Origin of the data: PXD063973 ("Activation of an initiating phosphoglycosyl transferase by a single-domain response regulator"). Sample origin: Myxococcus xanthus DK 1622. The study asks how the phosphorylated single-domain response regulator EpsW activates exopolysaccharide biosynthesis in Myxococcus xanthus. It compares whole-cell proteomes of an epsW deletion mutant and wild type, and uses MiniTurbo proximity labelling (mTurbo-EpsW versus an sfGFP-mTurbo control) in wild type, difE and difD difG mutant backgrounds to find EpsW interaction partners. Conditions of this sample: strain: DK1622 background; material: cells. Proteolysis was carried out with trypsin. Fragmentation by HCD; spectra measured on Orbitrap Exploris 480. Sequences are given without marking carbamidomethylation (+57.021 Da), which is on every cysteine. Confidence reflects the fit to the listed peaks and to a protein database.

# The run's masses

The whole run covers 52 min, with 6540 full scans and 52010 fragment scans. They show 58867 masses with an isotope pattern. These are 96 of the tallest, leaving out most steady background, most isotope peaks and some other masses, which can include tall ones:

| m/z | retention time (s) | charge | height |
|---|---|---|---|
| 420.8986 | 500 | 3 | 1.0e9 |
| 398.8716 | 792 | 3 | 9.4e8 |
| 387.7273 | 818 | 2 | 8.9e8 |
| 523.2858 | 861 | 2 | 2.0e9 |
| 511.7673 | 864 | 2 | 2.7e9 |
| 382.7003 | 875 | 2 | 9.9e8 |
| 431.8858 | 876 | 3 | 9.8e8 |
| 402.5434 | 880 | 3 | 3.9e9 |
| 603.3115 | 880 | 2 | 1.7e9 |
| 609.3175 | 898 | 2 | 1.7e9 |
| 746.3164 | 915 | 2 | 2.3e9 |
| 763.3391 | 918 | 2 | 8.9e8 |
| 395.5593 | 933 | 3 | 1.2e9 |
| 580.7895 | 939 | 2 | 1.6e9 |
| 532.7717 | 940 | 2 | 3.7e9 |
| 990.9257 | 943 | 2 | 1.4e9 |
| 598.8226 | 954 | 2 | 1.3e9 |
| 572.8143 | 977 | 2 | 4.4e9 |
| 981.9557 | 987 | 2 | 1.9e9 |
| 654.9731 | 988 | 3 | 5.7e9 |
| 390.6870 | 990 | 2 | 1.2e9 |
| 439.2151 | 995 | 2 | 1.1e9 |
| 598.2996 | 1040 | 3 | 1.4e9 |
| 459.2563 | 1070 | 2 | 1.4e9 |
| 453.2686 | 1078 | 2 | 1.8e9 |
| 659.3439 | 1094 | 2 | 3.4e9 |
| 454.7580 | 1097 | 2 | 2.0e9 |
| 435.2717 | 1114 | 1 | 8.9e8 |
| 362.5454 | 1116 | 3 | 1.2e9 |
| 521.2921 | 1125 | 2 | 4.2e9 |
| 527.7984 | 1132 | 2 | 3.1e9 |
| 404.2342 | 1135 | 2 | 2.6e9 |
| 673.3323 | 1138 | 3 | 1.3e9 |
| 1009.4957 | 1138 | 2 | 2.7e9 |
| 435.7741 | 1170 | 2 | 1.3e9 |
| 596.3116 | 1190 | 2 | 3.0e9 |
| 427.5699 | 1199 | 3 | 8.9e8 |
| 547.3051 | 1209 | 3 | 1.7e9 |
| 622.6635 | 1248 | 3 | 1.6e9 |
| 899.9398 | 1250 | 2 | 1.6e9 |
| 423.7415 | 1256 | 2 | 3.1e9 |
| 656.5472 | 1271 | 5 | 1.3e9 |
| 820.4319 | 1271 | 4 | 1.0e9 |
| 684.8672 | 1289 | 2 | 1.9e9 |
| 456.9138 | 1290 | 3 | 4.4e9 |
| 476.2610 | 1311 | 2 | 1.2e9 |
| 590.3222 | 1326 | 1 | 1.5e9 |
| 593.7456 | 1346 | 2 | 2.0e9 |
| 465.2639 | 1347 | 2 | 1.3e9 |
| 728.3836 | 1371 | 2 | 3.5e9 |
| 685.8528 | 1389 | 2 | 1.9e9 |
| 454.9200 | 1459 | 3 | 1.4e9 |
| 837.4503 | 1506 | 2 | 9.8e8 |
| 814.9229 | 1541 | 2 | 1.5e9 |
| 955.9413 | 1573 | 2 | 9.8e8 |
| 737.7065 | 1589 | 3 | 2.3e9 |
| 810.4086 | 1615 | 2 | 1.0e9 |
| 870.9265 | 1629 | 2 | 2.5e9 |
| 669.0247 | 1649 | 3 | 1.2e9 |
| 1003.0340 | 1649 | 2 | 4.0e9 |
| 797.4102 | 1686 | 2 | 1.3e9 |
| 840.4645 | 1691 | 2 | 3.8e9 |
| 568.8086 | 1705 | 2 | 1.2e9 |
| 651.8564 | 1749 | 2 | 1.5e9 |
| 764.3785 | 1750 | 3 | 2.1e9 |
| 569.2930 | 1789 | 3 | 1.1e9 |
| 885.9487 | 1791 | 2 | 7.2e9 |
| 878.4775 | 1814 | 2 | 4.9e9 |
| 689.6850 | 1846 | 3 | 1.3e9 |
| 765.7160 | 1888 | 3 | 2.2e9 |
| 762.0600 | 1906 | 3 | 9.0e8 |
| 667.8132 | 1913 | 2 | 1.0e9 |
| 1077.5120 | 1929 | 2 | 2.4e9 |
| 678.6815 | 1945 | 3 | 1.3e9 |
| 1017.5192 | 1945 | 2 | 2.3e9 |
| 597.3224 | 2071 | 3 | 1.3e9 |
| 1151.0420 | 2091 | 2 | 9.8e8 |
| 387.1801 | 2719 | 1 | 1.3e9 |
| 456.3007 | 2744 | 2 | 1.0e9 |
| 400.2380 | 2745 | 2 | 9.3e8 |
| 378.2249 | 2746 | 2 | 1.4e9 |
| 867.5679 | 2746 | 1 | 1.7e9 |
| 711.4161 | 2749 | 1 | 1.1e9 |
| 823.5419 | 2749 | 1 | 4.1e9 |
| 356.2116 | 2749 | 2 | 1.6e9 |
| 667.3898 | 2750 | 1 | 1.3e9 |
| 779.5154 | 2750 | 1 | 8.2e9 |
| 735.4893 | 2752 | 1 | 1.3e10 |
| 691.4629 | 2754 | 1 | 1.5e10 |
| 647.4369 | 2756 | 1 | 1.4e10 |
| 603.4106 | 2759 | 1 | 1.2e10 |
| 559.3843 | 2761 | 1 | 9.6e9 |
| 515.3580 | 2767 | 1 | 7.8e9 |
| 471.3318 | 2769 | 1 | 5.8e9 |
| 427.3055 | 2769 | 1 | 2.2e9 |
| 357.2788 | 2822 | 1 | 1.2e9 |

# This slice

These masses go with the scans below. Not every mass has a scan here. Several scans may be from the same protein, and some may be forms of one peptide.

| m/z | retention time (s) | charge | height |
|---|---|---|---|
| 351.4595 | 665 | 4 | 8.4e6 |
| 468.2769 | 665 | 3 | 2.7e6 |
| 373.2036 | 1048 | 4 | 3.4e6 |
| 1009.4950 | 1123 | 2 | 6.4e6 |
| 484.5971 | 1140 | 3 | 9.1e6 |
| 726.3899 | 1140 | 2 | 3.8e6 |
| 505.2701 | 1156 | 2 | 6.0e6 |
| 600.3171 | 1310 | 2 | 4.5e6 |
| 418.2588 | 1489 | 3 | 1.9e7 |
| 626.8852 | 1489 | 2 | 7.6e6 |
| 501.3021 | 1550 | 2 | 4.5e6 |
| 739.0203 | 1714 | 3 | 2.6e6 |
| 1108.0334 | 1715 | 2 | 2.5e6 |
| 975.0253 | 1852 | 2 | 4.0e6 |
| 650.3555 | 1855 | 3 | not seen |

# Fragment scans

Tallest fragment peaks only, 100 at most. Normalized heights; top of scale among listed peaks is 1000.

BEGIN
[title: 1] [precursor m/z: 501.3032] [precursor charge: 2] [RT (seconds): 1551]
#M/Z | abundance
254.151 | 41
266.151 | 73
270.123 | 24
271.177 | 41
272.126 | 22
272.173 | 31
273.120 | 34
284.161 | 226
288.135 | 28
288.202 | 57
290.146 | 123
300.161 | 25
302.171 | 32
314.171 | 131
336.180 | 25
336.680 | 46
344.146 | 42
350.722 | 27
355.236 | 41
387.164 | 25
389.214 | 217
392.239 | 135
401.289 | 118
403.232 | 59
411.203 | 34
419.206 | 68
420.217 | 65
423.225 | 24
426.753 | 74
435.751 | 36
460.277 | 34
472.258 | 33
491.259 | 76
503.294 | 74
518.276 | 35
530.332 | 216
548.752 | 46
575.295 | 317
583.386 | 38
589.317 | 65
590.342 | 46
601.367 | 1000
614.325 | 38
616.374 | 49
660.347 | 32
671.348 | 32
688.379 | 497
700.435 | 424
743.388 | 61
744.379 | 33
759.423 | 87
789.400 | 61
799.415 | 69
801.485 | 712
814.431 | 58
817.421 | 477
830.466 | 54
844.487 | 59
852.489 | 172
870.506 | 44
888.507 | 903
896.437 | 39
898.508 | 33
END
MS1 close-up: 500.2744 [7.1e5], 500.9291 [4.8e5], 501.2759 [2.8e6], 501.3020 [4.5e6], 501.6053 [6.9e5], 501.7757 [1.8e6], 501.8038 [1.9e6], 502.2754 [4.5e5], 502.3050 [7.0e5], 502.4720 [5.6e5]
Matched peaks: 271.18 [y2-NH3]; 284.16 [b3-H2O]; 288.20 [y2]; 302.17 [b3]; 350.72 [y6^2]; 392.24 [y7-H2O^2]; 401.29 [y3]; 435.75 [y8-H2O^2]; 530.33 [y4]; 601.37 [y5]; 700.44 [y6]; 801.49 [y7]; 870.51 [y8-H2O]; 888.51 [y8]
Peptide: ISTVAELIR
P(correct): 99%
Likely also present: LAEWLVDR/2 at m/z 501.27, with 290.15 [y2]; 314.17 [b3]; 389.21 [y3]; 688.38 [y5]; 817.42 [y6]

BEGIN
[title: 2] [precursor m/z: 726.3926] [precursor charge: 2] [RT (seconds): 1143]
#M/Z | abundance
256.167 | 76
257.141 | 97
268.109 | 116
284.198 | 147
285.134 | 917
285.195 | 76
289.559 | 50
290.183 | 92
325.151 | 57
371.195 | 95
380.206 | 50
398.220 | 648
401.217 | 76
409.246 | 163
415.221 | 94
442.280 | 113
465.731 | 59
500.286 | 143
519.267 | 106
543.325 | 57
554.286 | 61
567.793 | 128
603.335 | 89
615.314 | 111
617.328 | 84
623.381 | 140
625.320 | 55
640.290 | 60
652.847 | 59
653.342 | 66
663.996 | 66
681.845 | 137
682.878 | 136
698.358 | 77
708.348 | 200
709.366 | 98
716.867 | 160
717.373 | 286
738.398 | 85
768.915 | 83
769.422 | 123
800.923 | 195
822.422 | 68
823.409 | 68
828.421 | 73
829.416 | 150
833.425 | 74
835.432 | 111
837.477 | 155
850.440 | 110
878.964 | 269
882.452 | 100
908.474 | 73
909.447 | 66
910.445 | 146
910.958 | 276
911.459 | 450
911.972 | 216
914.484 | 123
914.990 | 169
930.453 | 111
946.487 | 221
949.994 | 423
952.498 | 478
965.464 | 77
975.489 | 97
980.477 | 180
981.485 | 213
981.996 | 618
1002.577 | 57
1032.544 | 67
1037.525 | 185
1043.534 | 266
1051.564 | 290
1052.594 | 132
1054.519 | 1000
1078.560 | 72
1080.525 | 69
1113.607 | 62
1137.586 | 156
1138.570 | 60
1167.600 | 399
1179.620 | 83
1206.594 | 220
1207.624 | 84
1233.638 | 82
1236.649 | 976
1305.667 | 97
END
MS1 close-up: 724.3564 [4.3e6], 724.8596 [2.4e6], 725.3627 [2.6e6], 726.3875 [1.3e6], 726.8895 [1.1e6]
Matched peaks: 401.22 [b4]; 409.25 [y3]; 465.73 [b9^2]; 500.29 [b5]; 615.31 [b6]; 623.38 [y5]; 653.34 [b12^2]; 682.88 [y12^2]; 717.37 [prec-H2O^2]; 738.40 [y6]; 829.42 [b8]; 837.48 [y7]; 930.45 [b9]; 952.50 [y8]; 1043.53 [b10]; 1051.56 [y9]; 1179.62 [y10]; 1206.59 [b11]; 1236.65 [y11]; 1305.67 [b12]
Peptide: SKGQVDVDTLYVK
P(correct): 99%

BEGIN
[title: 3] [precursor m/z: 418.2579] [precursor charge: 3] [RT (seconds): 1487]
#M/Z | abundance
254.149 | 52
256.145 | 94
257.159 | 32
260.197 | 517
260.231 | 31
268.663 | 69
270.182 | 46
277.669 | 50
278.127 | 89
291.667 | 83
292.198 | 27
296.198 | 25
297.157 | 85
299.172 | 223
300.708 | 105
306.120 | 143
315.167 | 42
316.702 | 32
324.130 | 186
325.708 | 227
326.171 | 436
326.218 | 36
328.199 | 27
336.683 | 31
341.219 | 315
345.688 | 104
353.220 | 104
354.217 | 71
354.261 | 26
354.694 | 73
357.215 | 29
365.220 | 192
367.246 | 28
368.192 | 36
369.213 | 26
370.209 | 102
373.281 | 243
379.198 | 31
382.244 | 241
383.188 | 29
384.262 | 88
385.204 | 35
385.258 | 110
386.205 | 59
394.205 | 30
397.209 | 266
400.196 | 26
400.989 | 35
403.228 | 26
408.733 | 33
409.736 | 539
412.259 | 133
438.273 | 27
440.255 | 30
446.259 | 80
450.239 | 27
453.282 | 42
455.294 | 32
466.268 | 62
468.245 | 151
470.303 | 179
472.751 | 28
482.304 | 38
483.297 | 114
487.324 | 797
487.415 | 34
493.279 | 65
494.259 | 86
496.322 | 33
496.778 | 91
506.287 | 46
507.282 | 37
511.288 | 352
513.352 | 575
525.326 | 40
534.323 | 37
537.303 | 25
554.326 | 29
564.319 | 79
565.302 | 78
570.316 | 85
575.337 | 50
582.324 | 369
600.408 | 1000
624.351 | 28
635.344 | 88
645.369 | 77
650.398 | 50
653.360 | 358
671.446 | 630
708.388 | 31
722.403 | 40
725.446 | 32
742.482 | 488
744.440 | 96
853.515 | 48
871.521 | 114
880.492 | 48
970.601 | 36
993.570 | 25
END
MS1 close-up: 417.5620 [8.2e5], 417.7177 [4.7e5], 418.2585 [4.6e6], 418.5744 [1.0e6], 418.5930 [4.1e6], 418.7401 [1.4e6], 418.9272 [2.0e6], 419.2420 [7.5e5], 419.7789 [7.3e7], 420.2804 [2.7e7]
Matched peaks: 256.15 [b5^2]; 260.20 [y2]; 291.67 [b6^2]; 292.20 [y5-NH3^2]; 299.17 [ALN internal]; 300.71 [y5^2]; 326.17 [PVE internal]; 341.22 [LNI internal]; 365.22 [b4-NH3]; 370.21 [AALN internal]; 373.28 [y3]; 382.24 [b4]; 397.21 [PVEA internal]; 412.26 [prec-H2O^3]; 468.25 [PVEAA internal]; 470.30 [y4-NH3]; 487.32 [y4]; 493.28 [b5-H2O]; 494.26 [b5-NH3]; 511.29 [b5]; 525.33 [y10-H2O^2]; 534.32 [y10^2]; 554.33 [a6]; 564.32 [b6-H2O]; 565.30 [b6-NH3]; 582.32 [b6]; 600.41 [y5]; 635.34 [b7-H2O]; 653.36 [b7]; 671.45 [y6]; 725.45 [y7-NH3]; 742.48 [y7]; 853.52 [y8-H2O]; 871.52 [y8]; 880.49 [b9]; 970.60 [y9]; 993.57 [b10]
Peptide: GKPVEAALNILK
P(correct): 99%

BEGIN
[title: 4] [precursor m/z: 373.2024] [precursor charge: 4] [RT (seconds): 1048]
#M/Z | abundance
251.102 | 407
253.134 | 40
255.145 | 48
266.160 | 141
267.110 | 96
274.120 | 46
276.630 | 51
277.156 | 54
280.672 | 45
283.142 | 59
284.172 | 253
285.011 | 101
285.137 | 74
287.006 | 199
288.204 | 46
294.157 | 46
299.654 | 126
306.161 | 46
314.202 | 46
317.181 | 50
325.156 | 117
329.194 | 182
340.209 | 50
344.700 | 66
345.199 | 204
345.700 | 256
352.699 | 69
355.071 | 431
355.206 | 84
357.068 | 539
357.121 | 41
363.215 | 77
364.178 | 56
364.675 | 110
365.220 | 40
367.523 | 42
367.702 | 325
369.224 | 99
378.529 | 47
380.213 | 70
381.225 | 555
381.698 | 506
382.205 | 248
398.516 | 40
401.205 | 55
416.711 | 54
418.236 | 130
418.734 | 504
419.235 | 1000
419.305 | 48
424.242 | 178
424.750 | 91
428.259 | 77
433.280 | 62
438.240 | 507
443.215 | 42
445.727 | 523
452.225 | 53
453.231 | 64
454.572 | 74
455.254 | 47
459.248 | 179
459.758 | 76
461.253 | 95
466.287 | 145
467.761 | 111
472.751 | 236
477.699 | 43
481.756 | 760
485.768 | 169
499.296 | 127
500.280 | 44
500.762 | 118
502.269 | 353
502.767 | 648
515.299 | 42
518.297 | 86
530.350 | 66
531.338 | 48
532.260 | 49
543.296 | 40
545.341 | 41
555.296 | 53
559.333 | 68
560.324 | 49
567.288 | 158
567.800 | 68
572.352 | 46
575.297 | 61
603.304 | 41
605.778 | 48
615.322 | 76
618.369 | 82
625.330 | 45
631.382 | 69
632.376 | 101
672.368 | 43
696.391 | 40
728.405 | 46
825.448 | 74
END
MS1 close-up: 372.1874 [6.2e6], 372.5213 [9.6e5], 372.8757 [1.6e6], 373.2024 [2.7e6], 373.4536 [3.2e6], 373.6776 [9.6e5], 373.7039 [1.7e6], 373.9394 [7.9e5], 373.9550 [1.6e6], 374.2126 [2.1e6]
Matched peaks: 266.16 [y2-H2O]; 267.11 [b2]; 276.63 [b4^2]; 284.17 [y2]; 299.65 [y5-NH3^2]; 325.16 [b5^2]; 363.22 [y3-H2O]; 381.23 [y3]; 381.70 [b6^2]; 438.24 [b7^2]; 472.75 [b8-H2O^2]; 481.76 [b8^2]; 555.30 [b9^2]; 615.32 [y5]; 728.41 [y6]
Peptide: HEERPLLSFPHK
P(correct): 99%

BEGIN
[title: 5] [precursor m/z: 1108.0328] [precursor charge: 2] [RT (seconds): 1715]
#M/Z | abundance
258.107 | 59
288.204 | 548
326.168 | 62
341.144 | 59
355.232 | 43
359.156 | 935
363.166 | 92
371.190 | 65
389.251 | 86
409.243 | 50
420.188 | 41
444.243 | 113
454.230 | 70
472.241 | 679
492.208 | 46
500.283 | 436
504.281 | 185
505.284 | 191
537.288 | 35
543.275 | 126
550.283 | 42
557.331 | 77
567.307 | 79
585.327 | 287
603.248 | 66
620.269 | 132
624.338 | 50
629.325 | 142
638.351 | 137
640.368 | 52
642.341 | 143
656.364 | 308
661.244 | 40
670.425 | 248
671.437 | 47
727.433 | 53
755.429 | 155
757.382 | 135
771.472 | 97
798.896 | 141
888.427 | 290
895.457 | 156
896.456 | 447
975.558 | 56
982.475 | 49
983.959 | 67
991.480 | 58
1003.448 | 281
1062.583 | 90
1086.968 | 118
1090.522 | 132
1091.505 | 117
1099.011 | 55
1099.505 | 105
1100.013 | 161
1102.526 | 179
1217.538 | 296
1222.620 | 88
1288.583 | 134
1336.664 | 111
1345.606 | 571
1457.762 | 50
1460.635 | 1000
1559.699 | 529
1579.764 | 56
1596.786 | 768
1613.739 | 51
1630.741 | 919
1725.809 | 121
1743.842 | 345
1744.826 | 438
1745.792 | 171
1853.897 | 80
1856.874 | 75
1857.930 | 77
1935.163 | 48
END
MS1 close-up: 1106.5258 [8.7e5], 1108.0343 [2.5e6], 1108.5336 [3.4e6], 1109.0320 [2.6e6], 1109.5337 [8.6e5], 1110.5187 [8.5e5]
Matched peaks: 258.11 [EQ internal]; 288.20 [y2]; 341.14 [b3-H2O]; 355.23 [QII internal]; 359.16 [b3]; 371.19 [EQI internal]; 444.24 [a4]; 454.23 [b4-H2O]; 472.24 [b4]; 500.28 [y4]; 557.33 [a5]; 567.31 [b5-H2O]; 585.33 [b5]; 629.33 [y5]; 638.35 [b6-H2O]; 656.36 [b6]; 727.43 [a7]; 755.43 [b7]; 757.38 [y6]; 888.43 [y7]; 1003.45 [y8]; 1102.53 [y9]; 1217.54 [y10]; 1288.58 [y11]; 1345.61 [y12]; 1460.64 [y13]; 1559.70 [y14]; 1630.74 [y15]; 1725.81 [y16-H2O]
Peptide: TEQIIAVDGADVDMQEPDLR
P(correct): 99%

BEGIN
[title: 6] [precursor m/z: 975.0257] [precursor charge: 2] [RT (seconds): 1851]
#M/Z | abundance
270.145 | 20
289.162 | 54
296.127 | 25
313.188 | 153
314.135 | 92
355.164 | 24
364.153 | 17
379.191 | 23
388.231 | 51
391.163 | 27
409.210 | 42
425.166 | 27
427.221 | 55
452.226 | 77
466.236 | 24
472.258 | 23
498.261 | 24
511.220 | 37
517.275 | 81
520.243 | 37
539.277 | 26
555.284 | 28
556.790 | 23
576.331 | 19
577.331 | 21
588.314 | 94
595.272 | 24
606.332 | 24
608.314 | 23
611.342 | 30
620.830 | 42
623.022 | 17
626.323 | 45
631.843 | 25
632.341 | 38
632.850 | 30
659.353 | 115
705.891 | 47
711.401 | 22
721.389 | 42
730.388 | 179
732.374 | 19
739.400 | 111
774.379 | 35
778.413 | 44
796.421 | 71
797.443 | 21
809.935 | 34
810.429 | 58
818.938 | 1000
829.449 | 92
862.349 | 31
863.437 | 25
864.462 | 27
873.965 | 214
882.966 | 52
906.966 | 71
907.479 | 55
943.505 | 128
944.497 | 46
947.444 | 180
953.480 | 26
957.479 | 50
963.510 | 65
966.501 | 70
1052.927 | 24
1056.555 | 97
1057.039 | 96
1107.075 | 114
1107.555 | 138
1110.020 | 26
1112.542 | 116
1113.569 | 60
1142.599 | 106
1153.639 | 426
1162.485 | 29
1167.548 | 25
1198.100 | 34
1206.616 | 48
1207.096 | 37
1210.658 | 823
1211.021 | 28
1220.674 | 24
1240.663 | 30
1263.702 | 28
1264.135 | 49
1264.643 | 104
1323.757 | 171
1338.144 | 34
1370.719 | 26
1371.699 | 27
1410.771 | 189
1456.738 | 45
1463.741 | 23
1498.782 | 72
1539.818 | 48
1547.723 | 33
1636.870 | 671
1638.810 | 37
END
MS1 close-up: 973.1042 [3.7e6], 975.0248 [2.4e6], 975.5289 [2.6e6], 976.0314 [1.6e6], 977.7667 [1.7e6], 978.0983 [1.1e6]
Matched peaks: 289.16 [y2]; 296.13 [PES-H2O internal]; 313.19 [b3]; 314.14 [PES internal]; 355.16 [QPE internal]; 388.23 [y3]; 427.22 [PESL internal]; 472.26 [y9^2]; 517.28 [y4]; 539.28 [b5]; 577.33 [y11^2]; 588.31 [y5]; 608.31 [b6-H2O]; 626.32 [b6]; 659.35 [y6]; 705.89 [y14^2]; 721.39 [b7-H2O]; 730.39 [y7]; 739.40 [b7]; 778.41 [b8-H2O]; 796.42 [b8]; 809.94 [y16-H2O^2]; 810.43 [y16-NH3^2]; 818.94 [y16^2]; 829.45 [y8]; 873.97 [y17-H2O^2]; 882.97 [y17^2]; 943.51 [y9]; 966.50 [prec-NH3^2]; 1153.64 [y11]; 1210.66 [y12]; 1323.76 [y13]; 1410.77 [y14]; 1539.82 [y15]; 1636.87 [y16]
Peptide: ALQPESLGPLNVAAAEVNR
P(correct): 99%

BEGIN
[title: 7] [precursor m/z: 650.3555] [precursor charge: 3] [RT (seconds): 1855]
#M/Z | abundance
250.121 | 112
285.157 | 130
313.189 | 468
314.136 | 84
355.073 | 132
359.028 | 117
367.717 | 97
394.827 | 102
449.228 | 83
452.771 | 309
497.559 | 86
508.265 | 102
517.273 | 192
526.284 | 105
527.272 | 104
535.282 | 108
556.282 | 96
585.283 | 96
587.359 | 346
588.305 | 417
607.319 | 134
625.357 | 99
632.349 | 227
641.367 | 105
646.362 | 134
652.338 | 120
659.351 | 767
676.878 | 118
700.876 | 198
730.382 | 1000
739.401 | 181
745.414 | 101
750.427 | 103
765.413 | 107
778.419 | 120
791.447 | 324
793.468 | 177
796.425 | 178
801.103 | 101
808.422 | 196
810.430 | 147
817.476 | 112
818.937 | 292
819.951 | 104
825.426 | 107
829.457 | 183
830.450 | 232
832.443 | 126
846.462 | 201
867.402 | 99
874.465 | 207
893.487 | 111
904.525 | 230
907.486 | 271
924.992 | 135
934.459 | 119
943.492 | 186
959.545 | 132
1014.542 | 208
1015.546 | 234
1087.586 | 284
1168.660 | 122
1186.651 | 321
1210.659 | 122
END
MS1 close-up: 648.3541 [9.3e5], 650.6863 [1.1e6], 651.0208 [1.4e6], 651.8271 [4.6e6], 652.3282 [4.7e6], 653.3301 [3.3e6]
The same neutral mass as scan 6, in a different charge state and at about the same time. Shared peaks include that scan's y4, y5, y6, y7, y8, y9, y12 and y16^2.
Matched peaks: 285.16 [NVA internal]; 313.19 [b3]; 314.14 [PES internal]; 517.27 [y4]; 588.31 [y5]; 659.35 [y6]; 730.38 [y7]; 739.40 [b7]; 778.42 [b8-H2O]; 796.43 [b8]; 810.43 [y16-NH3^2]; 818.94 [y16^2]; 829.46 [y8]; 874.47 [y17-NH3^2]; 893.49 [b9]; 943.49 [y9]; 1210.66 [y12]
Peptide: ALQPESLGPLNVAAAEVNR
P(correct): 99%

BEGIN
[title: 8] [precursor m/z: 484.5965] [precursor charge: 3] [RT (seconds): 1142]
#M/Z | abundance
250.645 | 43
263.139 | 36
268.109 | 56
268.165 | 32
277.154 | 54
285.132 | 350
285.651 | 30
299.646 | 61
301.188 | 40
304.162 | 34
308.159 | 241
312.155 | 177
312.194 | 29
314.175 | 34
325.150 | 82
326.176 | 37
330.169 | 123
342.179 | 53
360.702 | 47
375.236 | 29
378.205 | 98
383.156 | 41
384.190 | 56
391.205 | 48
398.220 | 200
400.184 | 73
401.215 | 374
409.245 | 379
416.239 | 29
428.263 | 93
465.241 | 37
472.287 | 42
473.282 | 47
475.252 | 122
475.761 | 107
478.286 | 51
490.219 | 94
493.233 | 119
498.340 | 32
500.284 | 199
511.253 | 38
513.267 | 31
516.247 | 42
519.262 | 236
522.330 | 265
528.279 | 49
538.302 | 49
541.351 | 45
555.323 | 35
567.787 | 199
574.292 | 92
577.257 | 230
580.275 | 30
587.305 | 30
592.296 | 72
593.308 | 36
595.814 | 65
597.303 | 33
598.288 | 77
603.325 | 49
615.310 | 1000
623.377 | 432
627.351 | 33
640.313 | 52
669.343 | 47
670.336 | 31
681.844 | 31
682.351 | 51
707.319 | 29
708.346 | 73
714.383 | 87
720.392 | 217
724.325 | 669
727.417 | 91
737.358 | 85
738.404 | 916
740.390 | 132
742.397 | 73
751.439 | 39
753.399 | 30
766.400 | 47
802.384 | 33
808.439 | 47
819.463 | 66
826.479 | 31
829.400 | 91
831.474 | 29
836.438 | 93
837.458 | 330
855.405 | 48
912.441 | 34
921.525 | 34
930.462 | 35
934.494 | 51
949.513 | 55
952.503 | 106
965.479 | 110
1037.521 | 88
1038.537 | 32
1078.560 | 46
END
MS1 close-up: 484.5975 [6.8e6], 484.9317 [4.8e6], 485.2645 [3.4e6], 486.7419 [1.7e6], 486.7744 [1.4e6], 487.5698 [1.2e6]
The same neutral mass as scan 2, at another charge and at about the same time. Shared peaks include scan 2's b5, b6, b8, b9, y3, y5, y6 and y8.
Matched peaks: 250.65 [b5^2]; 263.14 [YV internal]; 277.15 [LY internal]; 299.65 [b6-NH3^2]; 308.16 [b6^2]; 312.16 [DTL-H2O internal]; 312.19 [y5^2]; 330.17 [DTL internal]; 360.70 [y6-H2O^2]; 378.21 [TLY internal]; 384.19 [b4-NH3]; 400.18 [GQVD internal]; 401.22 [b4]; 409.25 [y3]; 472.29 [a5]; 493.23 [DTLY internal]; 500.28 [b5]; 513.27 [b10-H2O^2]; 522.33 [y4]; 597.30 [b6-H2O]; 598.29 [b6-NH3]; 615.31 [b6]; 623.38 [y5]; 714.38 [b7]; 720.39 [y6-H2O]; 738.40 [y6]; 819.46 [y7-H2O]; 829.40 [b8]; 912.44 [b9-H2O]; 930.46 [b9]; 934.49 [y8-H2O]; 952.50 [y8]
Peptide: SKGQVDVDTLYVK
P(correct): 99%

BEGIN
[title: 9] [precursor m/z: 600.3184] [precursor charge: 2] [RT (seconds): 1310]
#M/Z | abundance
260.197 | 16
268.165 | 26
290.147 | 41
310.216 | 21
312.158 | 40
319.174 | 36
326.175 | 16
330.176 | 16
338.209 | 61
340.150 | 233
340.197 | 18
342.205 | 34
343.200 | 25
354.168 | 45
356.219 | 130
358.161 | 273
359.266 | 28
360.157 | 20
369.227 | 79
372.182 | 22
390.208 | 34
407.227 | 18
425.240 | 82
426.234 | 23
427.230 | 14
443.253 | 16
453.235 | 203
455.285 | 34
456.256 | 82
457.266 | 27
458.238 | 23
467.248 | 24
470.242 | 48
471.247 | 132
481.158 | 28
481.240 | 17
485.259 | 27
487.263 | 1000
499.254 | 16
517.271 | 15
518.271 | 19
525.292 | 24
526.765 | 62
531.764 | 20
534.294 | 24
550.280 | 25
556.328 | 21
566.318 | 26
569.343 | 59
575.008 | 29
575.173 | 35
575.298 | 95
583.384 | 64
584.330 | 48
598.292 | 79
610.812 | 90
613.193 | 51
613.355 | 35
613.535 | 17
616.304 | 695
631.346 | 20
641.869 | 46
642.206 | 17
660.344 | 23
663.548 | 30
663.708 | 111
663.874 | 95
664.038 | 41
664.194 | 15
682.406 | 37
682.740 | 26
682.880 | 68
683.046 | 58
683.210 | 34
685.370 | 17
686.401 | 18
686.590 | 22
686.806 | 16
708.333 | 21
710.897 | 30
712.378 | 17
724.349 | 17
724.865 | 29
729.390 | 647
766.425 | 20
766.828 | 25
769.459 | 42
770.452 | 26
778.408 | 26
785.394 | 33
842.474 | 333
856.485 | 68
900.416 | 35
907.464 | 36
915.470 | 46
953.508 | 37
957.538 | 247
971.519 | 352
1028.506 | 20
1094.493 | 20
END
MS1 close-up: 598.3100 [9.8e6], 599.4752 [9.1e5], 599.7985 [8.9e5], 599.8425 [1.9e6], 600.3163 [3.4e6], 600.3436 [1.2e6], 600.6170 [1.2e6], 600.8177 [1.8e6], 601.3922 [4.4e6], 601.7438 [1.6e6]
Matched peaks: 319.17 [y3]; 338.21 [ELL-H2O internal]; 340.15 [b3-H2O]; 342.21 [VEL internal]; 356.22 [ELL internal]; 358.16 [b3]; 390.21 [y4]; 443.25 [a4]; 453.24 [b4-H2O]; 455.29 [VELL internal]; 471.25 [b4]; 485.26 [ELLE internal]; 487.26 [y5]; 566.32 [b5-H2O]; 584.33 [b5]; 598.29 [y6-H2O]; 616.30 [y6]; 729.39 [y7]; 842.47 [y8]; 953.51 [y9-H2O]; 971.52 [y9]
Peptide: EVELLEPASGR
P(correct): 50%
Other possibilities: EVEILEPASGR (prob. 50%)
I/L variants: identical fragment masses.

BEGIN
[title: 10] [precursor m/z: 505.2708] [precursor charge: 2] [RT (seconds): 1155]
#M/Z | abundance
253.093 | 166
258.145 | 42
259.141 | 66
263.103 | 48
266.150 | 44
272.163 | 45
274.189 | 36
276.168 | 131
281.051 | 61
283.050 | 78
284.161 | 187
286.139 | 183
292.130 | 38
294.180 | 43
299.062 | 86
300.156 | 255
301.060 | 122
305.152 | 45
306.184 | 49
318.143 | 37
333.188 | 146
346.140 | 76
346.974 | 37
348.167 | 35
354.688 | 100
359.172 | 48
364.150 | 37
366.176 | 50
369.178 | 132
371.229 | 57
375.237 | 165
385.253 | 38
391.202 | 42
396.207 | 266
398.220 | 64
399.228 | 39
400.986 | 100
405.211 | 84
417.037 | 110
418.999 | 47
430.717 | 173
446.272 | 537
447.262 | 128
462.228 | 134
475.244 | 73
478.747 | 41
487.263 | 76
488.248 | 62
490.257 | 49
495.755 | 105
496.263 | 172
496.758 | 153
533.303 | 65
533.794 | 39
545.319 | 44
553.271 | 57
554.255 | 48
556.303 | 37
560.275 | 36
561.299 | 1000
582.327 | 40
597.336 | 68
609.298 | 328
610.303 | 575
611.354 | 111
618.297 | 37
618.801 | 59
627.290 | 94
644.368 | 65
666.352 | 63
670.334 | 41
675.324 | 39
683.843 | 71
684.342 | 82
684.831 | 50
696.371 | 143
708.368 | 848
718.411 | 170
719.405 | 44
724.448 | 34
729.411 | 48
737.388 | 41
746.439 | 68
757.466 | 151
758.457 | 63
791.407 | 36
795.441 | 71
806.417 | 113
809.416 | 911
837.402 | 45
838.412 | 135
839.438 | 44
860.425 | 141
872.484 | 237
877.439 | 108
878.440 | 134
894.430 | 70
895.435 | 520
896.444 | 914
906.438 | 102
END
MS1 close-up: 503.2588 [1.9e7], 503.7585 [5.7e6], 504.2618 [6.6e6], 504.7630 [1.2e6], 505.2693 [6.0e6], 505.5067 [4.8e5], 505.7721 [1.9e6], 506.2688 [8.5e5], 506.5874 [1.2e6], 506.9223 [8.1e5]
Matched peaks: 259.14 [y2-NH3]; 263.10 [FD internal]; 272.16 [AVT internal]; 276.17 [y2]; 284.16 [b3-H2O]; 286.14 [DAV internal]; 346.14 [TFD-H2O internal]; 354.69 [y6^2]; 364.15 [TFD internal]; 375.24 [y3]; 396.21 [y7-H2O^2]; 405.21 [y7^2]; 446.27 [y4]; 496.26 [prec-H2O^2]; 496.76 [prec-NH3^2]; 561.30 [y5]; 708.37 [y6]; 791.41 [y7-H2O]; 809.42 [y7]; 878.44 [y8-H2O]; 896.44 [y8]
Peptide: LSTFDAVTR
P(correct): 99%
Likely also present: LGEVFETGR/2 at m/z 504.26, with 300.16 [b3]; 333.19 [y3]; 462.23 [y4]; 609.30 [y5]; 894.43 [y8]

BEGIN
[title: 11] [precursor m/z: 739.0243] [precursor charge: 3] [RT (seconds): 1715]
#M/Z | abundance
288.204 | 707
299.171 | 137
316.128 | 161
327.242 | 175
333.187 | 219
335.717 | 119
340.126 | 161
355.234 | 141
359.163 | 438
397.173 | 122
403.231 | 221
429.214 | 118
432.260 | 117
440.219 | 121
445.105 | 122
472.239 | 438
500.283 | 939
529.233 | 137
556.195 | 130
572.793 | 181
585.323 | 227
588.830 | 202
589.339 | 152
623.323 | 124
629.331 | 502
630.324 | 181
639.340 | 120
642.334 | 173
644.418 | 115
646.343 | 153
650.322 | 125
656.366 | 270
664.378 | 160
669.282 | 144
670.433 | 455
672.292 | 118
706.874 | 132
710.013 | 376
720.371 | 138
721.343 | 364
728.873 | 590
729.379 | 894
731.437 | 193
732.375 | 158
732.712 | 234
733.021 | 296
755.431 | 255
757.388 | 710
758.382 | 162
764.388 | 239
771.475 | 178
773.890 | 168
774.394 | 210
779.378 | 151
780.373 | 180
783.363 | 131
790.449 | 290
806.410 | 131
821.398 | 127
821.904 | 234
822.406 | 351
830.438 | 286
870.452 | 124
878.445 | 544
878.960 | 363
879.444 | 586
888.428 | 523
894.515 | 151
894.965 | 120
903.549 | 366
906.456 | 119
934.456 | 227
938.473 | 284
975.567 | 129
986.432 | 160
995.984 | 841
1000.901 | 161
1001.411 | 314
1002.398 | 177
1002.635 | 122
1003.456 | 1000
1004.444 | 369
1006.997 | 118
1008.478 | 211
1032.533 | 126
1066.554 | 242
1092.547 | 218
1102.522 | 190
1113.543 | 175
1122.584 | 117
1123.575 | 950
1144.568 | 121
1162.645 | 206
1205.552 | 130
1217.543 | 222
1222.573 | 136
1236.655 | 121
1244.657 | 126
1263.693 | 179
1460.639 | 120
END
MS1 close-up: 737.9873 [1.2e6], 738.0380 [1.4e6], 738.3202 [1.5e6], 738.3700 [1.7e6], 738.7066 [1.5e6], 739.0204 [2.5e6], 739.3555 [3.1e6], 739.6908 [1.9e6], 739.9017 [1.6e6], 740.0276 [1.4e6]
The same neutral mass as scan 5, at another charge and at about the same time. The peaks in common include scan 5's y4, y5, y6, y7, y8, y9, y10 and y13.
Matched peaks: 288.20 [y2]; 355.23 [QII internal]; 359.16 [b3]; 403.23 [y3]; 472.24 [b4]; 500.28 [y4]; 585.32 [b5]; 629.33 [y5]; 639.34 [b6-NH3]; 656.37 [b6]; 733.02 [prec-H2O^3]; 755.43 [b7]; 757.39 [y6]; 870.45 [b8]; 888.43 [y7]; 986.43 [y8-NH3]; 1003.46 [y8]; 1102.52 [y9]; 1113.54 [b11]; 1217.54 [y10]; 1460.64 [y13]
Peptide: TEQIIAVDGADVDMQEPDLR
P(correct): 99%

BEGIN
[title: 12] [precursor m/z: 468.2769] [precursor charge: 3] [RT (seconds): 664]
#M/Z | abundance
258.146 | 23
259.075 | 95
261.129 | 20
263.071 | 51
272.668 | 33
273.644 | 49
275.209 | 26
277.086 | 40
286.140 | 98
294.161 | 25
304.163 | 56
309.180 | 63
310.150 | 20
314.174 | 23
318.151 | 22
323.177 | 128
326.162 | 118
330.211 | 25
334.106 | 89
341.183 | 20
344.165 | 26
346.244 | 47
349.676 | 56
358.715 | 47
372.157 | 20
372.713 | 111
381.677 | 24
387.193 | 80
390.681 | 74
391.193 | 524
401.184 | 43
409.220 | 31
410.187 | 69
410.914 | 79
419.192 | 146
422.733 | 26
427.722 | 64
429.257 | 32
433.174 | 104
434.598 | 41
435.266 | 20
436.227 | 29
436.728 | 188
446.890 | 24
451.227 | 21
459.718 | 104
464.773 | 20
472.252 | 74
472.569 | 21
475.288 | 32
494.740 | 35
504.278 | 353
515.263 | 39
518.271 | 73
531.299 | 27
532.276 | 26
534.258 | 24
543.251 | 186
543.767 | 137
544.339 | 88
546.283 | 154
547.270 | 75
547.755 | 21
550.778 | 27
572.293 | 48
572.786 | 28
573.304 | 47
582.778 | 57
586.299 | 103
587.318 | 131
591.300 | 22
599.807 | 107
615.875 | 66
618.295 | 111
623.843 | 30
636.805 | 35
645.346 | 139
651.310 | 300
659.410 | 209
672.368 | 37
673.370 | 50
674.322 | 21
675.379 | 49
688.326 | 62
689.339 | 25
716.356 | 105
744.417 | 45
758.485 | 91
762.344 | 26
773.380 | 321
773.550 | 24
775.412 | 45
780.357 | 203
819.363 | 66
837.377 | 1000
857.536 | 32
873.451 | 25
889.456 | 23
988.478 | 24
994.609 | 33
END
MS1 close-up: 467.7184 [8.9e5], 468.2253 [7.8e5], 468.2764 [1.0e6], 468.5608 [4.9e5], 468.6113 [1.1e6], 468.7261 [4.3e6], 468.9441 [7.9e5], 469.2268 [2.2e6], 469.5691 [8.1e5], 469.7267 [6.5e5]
Matched peaks: 273.64 [b5^2]; 275.21 [y2]; 310.15 [b3]; 314.17 [b6-H2O^2]; 323.18 [b6^2]; 330.21 [y6^2]; 346.24 [y3]; 372.71 [b7^2]; 409.22 [b4]; 410.91 [y11^3]; 429.26 [b8^2]; 434.60 [y12^3]; 464.77 [b9^2]; 475.29 [y4]; 546.28 [b5]; 615.88 [y11^2]; 645.35 [b6]; 659.41 [y6]; 744.42 [b7]; 758.49 [y7]; 857.54 [y8]; 994.61 [y9]
Peptide: TAHVHVVLAEAKK
P(correct): 99%
Likely also present: VGEM[+15.9949]ISER/2 at m/z 468.73, with 286.14 [b3]; 304.16 [y2]; 391.19 [y3]; 433.17 [b4]; 504.28 [y4]; 780.36 [y6]; 837.38 [y7]

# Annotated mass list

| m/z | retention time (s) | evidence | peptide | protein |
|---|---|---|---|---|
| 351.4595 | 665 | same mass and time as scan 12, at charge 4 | TAHVHVVLAEAKK | rplV |
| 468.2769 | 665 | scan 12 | TAHVHVVLAEAKK | rplV |
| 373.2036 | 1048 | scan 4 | HEERPLLSFPHK | truD |
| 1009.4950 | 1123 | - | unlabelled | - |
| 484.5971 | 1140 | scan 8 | SKGQVDVDTLYVK | rplV |
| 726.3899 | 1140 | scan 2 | SKGQVDVDTLYVK | rplV |
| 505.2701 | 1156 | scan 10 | LSTFDAVTR | truD |
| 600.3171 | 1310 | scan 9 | EVELLEPASGR (I or L uncertain) | truD |
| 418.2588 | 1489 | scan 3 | GKPVEAALNILK | rplV |
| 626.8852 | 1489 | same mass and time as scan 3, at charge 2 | GKPVEAALNILK | rplV |
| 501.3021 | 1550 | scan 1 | ISTVAELIR | rplV |
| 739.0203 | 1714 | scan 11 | TEQIIAVDGADVDMQEPDLR | truD |
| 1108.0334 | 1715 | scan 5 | TEQIIAVDGADVDMQEPDLR | truD |
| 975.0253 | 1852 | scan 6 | ALQPESLGPLNVAAAEVNR | truD |
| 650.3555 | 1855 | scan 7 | ALQPESLGPLNVAAAEVNR | truD |

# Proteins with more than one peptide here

- Scans 1, 2, 3, 8 and 12: 4 peptides of Large ribosomal subunit protein uL22 (rplV, Q1D770). These scans cover residues 17-37, 62-74 and 102-114 of its 114 residues.
- Scans 4, 5, 6, 7, 9, 10 and 11: 5 peptides of tRNA pseudouridine synthase D (truD, Q1D5D5). These scans cover residues 36-44, 68-87, 114-132, 337-348 and 477-487 of its 544 residues.